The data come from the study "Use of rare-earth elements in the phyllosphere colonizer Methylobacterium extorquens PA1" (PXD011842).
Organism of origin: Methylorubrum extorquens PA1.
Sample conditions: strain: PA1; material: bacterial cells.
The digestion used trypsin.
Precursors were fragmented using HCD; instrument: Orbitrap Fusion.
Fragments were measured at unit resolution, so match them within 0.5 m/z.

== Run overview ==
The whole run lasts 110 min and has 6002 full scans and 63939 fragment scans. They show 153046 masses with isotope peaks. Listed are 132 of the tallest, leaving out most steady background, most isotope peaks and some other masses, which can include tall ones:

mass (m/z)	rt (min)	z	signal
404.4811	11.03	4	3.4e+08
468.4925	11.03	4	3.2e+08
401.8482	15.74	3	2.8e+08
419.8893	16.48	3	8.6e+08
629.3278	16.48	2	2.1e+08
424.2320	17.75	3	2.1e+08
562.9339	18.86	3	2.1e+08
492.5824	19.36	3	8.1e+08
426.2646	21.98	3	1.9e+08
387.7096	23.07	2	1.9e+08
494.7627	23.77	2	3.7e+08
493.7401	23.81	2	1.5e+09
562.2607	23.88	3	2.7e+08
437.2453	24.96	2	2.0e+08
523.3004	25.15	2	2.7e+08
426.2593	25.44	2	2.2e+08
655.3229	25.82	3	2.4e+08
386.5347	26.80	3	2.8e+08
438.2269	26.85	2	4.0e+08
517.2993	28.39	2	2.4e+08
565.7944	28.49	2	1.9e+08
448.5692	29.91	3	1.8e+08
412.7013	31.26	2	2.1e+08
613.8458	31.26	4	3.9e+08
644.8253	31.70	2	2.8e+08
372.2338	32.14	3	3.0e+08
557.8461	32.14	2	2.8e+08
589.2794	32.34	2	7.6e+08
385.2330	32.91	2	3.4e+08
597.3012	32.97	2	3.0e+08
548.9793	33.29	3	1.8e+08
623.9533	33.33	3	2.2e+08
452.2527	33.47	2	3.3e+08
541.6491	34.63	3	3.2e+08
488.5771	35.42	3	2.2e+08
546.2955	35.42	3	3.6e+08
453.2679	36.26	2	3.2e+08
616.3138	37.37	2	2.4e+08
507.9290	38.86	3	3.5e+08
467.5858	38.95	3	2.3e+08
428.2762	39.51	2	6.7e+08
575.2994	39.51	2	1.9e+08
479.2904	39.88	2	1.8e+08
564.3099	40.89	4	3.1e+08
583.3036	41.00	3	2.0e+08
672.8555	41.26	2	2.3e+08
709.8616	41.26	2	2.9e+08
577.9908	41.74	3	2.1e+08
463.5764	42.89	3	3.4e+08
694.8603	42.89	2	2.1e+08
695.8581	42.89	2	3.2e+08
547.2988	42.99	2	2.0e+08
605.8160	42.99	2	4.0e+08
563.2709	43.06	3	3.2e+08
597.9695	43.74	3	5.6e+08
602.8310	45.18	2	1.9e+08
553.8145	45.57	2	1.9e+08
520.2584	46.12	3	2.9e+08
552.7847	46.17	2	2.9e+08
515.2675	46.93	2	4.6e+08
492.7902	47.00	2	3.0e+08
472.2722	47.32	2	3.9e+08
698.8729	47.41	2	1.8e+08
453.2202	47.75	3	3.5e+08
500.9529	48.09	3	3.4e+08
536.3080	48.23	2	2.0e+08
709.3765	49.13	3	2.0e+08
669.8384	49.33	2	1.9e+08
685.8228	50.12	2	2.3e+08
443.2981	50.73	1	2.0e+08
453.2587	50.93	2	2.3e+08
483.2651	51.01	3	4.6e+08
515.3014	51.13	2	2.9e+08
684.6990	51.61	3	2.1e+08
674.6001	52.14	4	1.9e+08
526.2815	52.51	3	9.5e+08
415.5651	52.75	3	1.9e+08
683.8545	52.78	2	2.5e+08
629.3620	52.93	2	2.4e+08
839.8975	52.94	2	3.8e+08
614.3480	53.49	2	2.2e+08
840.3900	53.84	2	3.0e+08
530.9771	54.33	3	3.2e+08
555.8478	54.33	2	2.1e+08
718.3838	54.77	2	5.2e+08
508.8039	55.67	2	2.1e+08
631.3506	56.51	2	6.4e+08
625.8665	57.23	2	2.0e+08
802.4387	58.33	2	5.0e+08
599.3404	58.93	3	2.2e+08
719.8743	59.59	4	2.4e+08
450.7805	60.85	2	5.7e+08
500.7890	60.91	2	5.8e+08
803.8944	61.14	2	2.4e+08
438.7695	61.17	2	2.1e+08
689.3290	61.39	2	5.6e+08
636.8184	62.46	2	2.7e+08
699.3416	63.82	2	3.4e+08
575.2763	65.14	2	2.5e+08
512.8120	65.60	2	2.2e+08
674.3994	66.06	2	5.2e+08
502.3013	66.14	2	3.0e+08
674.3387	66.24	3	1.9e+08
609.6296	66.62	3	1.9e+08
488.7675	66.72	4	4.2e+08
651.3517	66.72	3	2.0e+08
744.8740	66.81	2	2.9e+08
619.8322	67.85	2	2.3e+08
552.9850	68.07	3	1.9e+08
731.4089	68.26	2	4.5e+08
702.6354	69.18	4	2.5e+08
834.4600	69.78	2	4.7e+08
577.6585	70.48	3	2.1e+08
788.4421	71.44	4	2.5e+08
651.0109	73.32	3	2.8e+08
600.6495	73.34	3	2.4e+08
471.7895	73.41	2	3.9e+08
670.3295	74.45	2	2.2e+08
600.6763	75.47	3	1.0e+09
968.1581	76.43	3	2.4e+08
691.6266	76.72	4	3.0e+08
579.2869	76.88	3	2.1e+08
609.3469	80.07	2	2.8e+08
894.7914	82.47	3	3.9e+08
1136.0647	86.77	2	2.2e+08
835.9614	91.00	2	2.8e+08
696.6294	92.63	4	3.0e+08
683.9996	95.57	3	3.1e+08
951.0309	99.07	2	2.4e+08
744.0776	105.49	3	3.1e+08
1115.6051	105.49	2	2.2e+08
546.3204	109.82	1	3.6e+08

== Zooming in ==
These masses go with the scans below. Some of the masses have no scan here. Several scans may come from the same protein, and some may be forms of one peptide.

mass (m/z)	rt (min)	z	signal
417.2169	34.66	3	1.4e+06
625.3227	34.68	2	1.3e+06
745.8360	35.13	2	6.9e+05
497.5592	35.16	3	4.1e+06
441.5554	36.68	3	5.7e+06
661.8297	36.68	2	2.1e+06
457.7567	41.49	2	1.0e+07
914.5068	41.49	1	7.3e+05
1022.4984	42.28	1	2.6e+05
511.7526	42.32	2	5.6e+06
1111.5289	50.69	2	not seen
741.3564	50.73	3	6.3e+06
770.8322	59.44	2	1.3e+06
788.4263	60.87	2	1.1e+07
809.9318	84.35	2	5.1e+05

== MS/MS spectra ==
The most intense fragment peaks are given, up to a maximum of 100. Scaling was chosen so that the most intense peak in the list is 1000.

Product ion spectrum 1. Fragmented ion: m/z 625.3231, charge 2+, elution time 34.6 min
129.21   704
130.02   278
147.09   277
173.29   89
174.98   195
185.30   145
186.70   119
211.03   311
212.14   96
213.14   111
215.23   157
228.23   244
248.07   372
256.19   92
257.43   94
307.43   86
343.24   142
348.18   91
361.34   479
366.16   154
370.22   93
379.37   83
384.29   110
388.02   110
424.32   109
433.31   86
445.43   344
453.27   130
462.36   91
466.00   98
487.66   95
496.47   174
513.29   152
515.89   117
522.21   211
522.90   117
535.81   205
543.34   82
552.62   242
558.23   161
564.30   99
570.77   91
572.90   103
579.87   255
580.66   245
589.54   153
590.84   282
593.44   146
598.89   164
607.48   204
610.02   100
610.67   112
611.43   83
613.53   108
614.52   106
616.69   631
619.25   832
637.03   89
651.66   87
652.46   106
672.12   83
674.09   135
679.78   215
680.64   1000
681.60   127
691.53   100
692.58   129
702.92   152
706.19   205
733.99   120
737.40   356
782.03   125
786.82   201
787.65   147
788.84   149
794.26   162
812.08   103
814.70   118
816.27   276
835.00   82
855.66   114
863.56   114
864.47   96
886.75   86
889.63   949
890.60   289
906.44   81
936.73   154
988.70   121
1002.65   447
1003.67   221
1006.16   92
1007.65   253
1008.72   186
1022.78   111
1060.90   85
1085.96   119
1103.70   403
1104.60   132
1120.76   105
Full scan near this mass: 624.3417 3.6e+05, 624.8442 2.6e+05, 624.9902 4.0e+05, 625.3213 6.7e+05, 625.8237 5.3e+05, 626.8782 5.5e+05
Peaks accounted for: 147.09 y1, 248.07 y2, 361.34 y3, 737.40 y6, 228.23 b2, 513.29 b4, 889.63 b7, 445.43 b7^2, 1002.65 b8, 1103.70 b9, 129.21 y1-18, 496.47 b4-17, 616.69 p-18^2, 890.60 b7 iso1, 1003.67 b8 iso1, 1104.60 b9 iso1
Candidates:
* ARVWTC(cam)DLTK, 0.99
From: Arginine biosynthesis bifunctional protein ArgJ (argJ, B7KZ22, Methylorubrum extorquens)

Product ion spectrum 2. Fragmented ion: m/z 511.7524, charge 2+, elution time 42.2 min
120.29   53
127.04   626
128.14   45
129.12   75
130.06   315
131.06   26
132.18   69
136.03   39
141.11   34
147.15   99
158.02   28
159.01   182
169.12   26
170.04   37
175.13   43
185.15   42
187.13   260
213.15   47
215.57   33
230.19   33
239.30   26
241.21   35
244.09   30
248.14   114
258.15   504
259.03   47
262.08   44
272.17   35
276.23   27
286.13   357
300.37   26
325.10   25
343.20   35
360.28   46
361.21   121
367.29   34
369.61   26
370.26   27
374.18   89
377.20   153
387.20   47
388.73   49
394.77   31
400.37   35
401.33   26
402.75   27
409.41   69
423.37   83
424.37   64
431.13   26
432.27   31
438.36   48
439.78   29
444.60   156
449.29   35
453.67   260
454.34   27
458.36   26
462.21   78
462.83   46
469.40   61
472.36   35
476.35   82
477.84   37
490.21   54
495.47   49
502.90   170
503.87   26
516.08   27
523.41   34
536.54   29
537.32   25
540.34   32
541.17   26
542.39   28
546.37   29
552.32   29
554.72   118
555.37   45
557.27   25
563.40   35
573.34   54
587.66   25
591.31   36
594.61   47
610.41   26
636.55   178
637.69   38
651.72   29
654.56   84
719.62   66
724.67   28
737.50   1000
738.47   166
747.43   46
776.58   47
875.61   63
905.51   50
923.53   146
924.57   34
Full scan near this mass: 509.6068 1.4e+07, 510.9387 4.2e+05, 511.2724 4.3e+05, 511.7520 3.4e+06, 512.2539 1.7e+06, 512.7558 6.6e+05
Relative to scan 1, the neutral mass is about 227.14 Da lighter. Recurring here: that scan's y1, y2, y3 and y6. Moved by the same mass: scan 1's b4 to 286.13 (b2 here).
Peaks accounted for: 147.15 y1, 248.14 y2, 361.21 y3, 476.35 y4, 636.55 y5, 737.50 y6, 923.53 y7, 286.13 b2, 387.20 b3, 130.06 y1-17, 905.51 y7-18, 258.15 a2, 502.90 p-18^2, 159.01 imm W, 637.69 y5 iso1, 738.47 y6 iso1, 924.57 y7 iso1
Candidates:
* VWTC(cam)DLTK, 0.99
From: Arginine biosynthesis bifunctional protein ArgJ (argJ, B7KZ22, Methylorubrum extorquens)

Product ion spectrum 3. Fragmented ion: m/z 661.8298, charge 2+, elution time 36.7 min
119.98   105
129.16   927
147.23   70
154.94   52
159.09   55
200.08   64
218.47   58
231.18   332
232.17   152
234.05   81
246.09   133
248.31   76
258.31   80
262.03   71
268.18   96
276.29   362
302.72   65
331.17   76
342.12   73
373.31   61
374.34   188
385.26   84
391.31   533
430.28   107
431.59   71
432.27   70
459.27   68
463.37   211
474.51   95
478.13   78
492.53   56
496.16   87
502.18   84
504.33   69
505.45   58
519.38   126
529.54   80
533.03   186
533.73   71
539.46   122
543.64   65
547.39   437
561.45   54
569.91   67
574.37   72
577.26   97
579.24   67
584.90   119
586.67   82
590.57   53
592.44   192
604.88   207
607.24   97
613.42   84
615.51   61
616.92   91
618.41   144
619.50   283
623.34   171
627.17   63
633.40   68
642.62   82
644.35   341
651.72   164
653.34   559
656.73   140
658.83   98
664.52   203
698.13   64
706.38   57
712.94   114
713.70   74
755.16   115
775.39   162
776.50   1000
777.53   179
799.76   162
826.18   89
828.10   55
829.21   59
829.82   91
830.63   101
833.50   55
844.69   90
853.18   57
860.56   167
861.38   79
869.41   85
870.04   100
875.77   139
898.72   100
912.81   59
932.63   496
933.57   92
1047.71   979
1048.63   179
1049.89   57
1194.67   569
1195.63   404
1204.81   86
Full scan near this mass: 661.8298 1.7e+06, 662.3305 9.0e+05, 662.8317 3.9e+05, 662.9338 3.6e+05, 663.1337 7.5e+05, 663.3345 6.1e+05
Peaks accounted for: 463.37 y4, 592.44 y5, 776.50 y7, 932.63 y9, 1047.71 y10, 1194.67 y11, 276.29 b2, 391.31 b3, 547.39 b5, 860.56 b8, 574.37 y5-18, 258.31 b2-18, 373.31 b3-18, 374.34 b3-17, 430.28 b4-18, 248.31 a2, 519.38 a5, 777.53 y7 iso1, 861.38 b8 iso1, 933.57 y9 iso1, 1048.63 y10 iso1, 1195.63 y11 iso1
Candidates:
* KFDGVLAEC(cam)AGR, 0.99
From: Arginine biosynthesis bifunctional protein ArgJ (argJ, B7KZ22, Methylorubrum extorquens)

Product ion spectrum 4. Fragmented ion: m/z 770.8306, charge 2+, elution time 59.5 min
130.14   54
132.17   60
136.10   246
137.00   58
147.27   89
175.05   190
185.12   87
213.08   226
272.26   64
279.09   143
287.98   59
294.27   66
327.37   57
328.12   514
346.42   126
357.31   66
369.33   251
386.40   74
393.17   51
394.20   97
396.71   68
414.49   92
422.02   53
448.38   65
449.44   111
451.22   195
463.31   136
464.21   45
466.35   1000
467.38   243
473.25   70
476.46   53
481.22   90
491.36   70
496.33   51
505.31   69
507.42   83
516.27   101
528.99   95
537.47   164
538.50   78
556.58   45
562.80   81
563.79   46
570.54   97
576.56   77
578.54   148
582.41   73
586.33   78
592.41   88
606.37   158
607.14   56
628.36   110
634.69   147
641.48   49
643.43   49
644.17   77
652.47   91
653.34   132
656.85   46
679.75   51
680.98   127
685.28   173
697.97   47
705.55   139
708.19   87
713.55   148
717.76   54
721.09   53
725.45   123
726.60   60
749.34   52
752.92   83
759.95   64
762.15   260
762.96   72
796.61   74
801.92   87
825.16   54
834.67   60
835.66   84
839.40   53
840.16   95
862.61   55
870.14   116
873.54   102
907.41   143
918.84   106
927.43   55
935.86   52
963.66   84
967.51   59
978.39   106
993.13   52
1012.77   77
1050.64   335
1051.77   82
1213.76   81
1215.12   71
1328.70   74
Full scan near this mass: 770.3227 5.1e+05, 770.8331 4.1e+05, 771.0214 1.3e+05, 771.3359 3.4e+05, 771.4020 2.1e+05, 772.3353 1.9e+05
Peaks accounted for: 175.05 y1, 476.46 y4, 634.69 y6, 705.55 y7, 834.67 y8, 963.66 y9, 1050.64 y10, 1213.76 y11, 1328.70 y12, 713.55 y13^2, 213.08 b2, 328.12 b3, 491.36 b4, 578.54 b5, 907.41 b8, 978.39 b9, 473.25 b4-18, 185.12 a2, 463.31 a4, 762.15 p-18^2, 136.10 imm Y, 1051.77 y10 iso1
Candidates:
* DPDYSEEAASAVMR, 0.99
From: Arginine biosynthesis bifunctional protein ArgJ (argJ, B7KZ22, Methylorubrum extorquens)

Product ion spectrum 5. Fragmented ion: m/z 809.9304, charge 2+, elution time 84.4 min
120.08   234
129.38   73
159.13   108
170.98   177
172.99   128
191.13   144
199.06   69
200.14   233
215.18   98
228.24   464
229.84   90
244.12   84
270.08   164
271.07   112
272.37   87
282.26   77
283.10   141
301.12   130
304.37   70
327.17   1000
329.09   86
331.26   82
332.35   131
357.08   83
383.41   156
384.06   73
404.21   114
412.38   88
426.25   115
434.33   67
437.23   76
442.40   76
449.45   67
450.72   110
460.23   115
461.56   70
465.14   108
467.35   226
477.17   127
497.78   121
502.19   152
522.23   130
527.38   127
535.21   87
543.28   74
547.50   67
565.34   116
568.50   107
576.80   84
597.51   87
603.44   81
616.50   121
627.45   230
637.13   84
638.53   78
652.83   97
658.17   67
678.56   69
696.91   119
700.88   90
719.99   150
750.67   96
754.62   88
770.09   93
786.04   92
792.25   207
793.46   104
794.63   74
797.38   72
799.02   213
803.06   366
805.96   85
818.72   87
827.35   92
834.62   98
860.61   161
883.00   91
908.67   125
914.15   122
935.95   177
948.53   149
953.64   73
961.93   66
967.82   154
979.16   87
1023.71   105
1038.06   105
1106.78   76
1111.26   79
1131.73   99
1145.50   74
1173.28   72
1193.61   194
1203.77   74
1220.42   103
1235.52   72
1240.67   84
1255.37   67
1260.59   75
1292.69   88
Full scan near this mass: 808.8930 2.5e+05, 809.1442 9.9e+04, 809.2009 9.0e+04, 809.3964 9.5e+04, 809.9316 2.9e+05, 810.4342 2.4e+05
Peaks accounted for: 565.34 y5, 750.67 y7, 1193.61 y12, 597.51 y12^2, 1292.69 y13, 228.24 b2, 327.17 b3, 426.25 b4, 627.45 b6, 547.50 y5-18, 200.14 a2, 120.08 imm F
Candidates:
* (carb)-ALVVNSGNANAFTGLK, 0.40
* another sequence or form, 0.60
From: Arginine biosynthesis bifunctional protein ArgJ (argJ, B7KZ22, Methylorubrum extorquens), if the peptide is right

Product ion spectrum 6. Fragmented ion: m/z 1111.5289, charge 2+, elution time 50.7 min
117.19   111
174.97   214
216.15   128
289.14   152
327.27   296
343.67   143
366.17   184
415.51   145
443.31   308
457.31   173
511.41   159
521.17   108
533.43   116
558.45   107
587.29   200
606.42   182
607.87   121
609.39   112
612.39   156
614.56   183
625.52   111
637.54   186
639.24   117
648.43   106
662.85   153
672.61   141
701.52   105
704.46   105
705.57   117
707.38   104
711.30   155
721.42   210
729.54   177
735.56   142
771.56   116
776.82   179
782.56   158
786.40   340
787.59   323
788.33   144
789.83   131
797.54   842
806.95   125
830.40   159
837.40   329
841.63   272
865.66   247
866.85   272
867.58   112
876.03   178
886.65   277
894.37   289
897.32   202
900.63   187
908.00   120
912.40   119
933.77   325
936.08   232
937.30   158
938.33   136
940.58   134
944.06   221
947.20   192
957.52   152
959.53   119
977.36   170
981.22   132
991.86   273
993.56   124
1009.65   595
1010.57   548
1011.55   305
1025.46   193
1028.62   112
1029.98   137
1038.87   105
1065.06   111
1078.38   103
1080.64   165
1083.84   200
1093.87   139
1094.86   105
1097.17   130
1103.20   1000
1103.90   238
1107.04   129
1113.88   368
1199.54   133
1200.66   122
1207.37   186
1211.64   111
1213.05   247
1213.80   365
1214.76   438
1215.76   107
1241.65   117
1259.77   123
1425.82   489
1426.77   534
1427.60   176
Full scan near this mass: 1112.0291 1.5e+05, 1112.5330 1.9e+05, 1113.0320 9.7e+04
Relative to scan 4, this peptide measures about 681.40 Da heavier. Shared peaks include that scan's y7 and y11. Moved by the same mass: scan 4's b3 to 1009.65 (b10 here), b5 to 1259.77 (b12 here).
Peaks accounted for: 705.57 y7, 1213.80 y11, 1425.82 y13, 797.54 b8, 1009.65 b10, 1259.77 b12, 1241.65 b12-18, 1426.77 y13 iso1
Candidates:
* VAVQGARDPDYSEEAASAVMR, 0.90
From: Arginine biosynthesis bifunctional protein ArgJ (argJ, B7KZ22, Methylorubrum extorquens)

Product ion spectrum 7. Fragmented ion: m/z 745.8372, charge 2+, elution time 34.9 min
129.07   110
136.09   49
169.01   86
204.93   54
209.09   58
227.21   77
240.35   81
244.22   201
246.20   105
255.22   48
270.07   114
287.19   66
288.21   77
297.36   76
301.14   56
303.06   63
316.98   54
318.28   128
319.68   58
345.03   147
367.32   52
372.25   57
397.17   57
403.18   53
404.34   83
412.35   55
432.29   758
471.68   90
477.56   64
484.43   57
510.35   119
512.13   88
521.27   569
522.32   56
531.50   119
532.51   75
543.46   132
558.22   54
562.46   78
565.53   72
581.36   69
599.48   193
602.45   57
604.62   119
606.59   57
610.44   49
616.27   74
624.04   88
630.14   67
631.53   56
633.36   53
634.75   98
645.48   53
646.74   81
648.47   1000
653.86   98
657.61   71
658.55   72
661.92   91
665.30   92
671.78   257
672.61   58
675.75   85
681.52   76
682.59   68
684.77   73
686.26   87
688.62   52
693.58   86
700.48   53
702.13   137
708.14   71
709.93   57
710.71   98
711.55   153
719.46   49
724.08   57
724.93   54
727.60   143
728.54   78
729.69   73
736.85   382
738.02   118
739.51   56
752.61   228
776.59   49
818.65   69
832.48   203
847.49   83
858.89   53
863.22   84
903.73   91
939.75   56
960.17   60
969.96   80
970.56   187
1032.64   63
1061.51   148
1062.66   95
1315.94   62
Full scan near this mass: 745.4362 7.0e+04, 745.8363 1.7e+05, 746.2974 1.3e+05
Peaks accounted for: 521.27 y3, 832.48 y6, 903.73 y7, 244.22 b2, 404.34 b3, 970.56 b9, 318.28 y2-17, 693.58 y11-18^2, 227.21 b2-17, 484.43 b4-17, 739.51 b7-17, 736.85 p-18^2, 522.32 y3 iso1
Candidates:
* SRC(cam)PSAPVDWC(cam)R, 0.95
From: Arginine biosynthesis bifunctional protein ArgJ (argJ, B7KZ22, Methylorubrum extorquens)

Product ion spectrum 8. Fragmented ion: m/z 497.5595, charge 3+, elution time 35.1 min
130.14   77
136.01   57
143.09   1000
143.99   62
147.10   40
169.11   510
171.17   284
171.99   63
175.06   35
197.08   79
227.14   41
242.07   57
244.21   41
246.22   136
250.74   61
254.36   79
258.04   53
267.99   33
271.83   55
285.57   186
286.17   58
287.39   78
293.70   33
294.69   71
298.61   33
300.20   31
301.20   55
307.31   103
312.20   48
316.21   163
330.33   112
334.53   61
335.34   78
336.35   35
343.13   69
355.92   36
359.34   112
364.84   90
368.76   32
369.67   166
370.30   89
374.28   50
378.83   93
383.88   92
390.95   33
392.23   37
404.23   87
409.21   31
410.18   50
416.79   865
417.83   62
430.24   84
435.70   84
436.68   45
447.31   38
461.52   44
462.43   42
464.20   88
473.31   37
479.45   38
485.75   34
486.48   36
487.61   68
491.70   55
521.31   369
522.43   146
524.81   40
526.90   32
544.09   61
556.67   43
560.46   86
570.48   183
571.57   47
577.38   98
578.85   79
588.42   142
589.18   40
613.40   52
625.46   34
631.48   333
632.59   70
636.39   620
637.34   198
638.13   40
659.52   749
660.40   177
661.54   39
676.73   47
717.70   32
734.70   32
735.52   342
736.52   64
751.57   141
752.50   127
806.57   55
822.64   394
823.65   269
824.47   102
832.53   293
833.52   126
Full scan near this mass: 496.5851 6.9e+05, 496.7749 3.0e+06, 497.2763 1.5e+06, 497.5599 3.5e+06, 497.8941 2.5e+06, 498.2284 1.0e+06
Same neutral mass as scan 7, in a different charge state and at about the same time. The peaks in common include that scan's b2, b3, y3 and y6.
Peaks accounted for: 335.34 y2, 521.31 y3, 636.39 y4, 735.52 y5, 832.53 y6, 416.79 y6^2, 244.21 b2, 404.23 b3, 588.42 b5, 330.33 b6^2, 378.83 b7^2, 522.43 y3 iso1, 637.34 y4 iso1, 736.52 y5 iso1, 833.52 y6 iso1
Candidates:
* SRC(cam)PSAPVDWC(cam)R, 0.99
From: Arginine biosynthesis bifunctional protein ArgJ (argJ, B7KZ22, Methylorubrum extorquens)

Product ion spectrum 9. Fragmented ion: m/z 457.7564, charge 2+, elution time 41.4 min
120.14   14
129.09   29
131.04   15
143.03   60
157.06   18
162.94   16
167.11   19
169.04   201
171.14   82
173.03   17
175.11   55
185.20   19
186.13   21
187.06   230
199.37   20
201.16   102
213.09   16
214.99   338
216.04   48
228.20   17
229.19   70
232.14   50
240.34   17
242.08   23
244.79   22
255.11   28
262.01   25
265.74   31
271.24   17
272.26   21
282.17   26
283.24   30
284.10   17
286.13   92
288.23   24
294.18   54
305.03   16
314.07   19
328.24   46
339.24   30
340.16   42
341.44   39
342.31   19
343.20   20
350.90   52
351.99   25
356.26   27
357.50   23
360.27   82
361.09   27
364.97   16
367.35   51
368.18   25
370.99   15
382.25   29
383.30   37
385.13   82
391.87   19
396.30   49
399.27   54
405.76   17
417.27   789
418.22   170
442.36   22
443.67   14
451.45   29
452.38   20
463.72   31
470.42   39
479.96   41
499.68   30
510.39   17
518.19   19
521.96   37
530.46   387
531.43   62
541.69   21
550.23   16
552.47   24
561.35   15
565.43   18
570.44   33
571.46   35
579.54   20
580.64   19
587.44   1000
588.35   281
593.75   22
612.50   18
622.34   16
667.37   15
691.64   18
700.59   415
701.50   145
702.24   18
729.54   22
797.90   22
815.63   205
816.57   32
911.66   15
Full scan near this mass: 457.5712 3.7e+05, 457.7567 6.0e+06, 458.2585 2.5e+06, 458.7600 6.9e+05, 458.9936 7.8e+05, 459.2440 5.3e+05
Peaks accounted for: 175.11 y1, 232.14 y2, 360.27 y3, 417.27 y4, 530.46 y5, 587.44 y6, 700.59 y7, 815.63 y8, 214.99 b2, 328.24 b3, 385.13 b4, 570.44 y6-17, 367.35 b4-18, 187.06 a2, 361.09 y3 iso1, 418.22 y4 iso1, 531.43 y5 iso1, 588.35 y6 iso1, 701.50 y7 iso1, 816.57 y8 iso1
Candidates:
* VDLGLGQGR, 0.99
From: Arginine biosynthesis bifunctional protein ArgJ (argJ, B7KZ22, Methylorubrum extorquens)

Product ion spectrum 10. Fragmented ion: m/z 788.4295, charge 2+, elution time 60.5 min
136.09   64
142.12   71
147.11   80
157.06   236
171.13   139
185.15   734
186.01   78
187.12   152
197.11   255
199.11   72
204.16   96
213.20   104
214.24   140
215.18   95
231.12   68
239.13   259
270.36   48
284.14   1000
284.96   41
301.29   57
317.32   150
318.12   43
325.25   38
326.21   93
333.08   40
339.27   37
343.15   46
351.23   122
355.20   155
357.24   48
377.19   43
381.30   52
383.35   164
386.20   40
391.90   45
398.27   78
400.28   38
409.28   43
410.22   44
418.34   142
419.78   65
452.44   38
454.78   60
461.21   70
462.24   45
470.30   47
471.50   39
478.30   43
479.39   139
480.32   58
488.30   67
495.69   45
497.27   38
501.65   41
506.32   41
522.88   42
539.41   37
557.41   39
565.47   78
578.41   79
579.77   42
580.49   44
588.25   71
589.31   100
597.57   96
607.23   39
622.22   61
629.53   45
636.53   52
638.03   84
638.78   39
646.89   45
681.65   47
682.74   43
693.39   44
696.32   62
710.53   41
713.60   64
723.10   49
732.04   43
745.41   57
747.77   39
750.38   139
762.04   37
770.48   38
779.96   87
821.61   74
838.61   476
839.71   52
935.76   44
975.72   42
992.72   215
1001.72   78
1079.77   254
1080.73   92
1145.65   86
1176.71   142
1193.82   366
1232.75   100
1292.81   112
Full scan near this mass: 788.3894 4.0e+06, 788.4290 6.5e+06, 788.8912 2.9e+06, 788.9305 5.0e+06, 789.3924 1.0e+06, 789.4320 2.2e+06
Peaks accounted for: 147.11 y1, 317.32 y3, 418.34 y4, 565.47 y5, 636.53 y6, 750.38 y7, 821.61 y8, 992.72 y10, 1079.77 y11, 1193.82 y12, 597.57 y12^2, 1292.81 y13, 185.15 b2, 284.14 b3, 383.35 b4, 400.28 y4-18, 1176.71 y12-17, 638.03 y13-18^2, 479.39 b5-18, 157.06 a2, 355.20 a4, 1080.73 y11 iso1
Candidates:
* ALVVNSGNANAFTGLK, 0.98
From: Arginine biosynthesis bifunctional protein ArgJ (argJ, B7KZ22, Methylorubrum extorquens)

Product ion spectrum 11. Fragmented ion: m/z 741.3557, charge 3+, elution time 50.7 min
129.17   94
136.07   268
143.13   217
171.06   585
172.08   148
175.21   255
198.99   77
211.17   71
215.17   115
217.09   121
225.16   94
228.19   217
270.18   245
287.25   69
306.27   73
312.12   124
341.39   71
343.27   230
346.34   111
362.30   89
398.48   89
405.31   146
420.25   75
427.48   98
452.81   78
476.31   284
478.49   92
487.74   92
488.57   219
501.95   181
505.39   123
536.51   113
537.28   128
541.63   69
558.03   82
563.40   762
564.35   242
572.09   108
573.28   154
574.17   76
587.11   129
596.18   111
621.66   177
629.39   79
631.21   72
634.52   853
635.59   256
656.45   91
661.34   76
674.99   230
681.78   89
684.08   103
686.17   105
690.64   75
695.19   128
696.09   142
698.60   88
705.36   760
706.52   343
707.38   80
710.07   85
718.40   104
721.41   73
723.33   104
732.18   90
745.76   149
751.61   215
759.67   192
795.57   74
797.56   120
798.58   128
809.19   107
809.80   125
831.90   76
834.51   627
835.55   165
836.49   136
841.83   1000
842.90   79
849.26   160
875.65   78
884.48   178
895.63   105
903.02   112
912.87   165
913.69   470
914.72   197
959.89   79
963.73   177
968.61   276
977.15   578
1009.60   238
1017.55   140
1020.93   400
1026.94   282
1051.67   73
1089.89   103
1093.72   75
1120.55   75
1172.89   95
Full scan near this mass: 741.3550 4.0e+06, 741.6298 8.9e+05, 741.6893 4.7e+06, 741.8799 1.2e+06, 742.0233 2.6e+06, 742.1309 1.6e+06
Same neutral mass as scan 6, at another charge and at about the same time. Recurring here: that scan's b8, b10 and y7.
Peaks accounted for: 175.21 y1, 306.27 y2, 405.31 y3, 476.31 y4, 563.40 y5, 634.52 y6, 705.36 y7, 834.51 y8, 849.26 y15^2, 884.48 y16^2, 977.15 y18^2, 171.06 b2, 270.18 b3, 797.56 b8, 1009.60 b10, 505.39 b10^2, 587.11 b11^2, 695.19 b13^2, 759.67 b14^2, 875.65 y16-18^2, 143.13 a2, 136.07 imm Y, 564.35 y5 iso1, 635.59 y6 iso1, 706.52 y7 iso1, 835.55 y8 iso1
Candidates:
* VAVQGARDPDYSEEAASAVMR, 0.99
From: Arginine biosynthesis bifunctional protein ArgJ (argJ, B7KZ22, Methylorubrum extorquens)

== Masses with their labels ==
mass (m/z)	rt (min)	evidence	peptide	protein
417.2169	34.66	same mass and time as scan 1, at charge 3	ARVWTC(cam)DLTK	argJ
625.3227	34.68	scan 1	ARVWTC(cam)DLTK	argJ
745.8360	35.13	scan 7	SRC(cam)PSAPVDWC(cam)R	argJ
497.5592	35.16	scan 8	SRC(cam)PSAPVDWC(cam)R	argJ
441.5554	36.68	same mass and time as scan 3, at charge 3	KFDGVLAEC(cam)AGR	argJ
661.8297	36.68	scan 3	KFDGVLAEC(cam)AGR	argJ
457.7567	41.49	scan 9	VDLGLGQGR	argJ
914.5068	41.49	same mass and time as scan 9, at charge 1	VDLGLGQGR	argJ
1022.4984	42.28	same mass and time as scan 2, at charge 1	VWTC(cam)DLTK	argJ
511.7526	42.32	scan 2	VWTC(cam)DLTK	argJ
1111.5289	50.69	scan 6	VAVQGARDPDYSEEAASAVMR	argJ
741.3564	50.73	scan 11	VAVQGARDPDYSEEAASAVMR	argJ
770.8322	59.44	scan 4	DPDYSEEAASAVMR	argJ
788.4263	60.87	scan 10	ALVVNSGNANAFTGLK	argJ
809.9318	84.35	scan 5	(carb)-ALVVNSGNANAFTGLK (only a guess)	argJ, if the peptide is right

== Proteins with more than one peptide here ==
- Scans 1, 2, 3, 4, 6, 7, 8, 9, 10 and 11: 8 peptides of Arginine biosynthesis bifunctional protein ArgJ (argJ, B7KZ22, Methylorubrum extorquens). These scans cover residues 58-69, 80-95, 134-145, 357-377 and 385-403 of its 414 residues. Scan 5 may belong here too.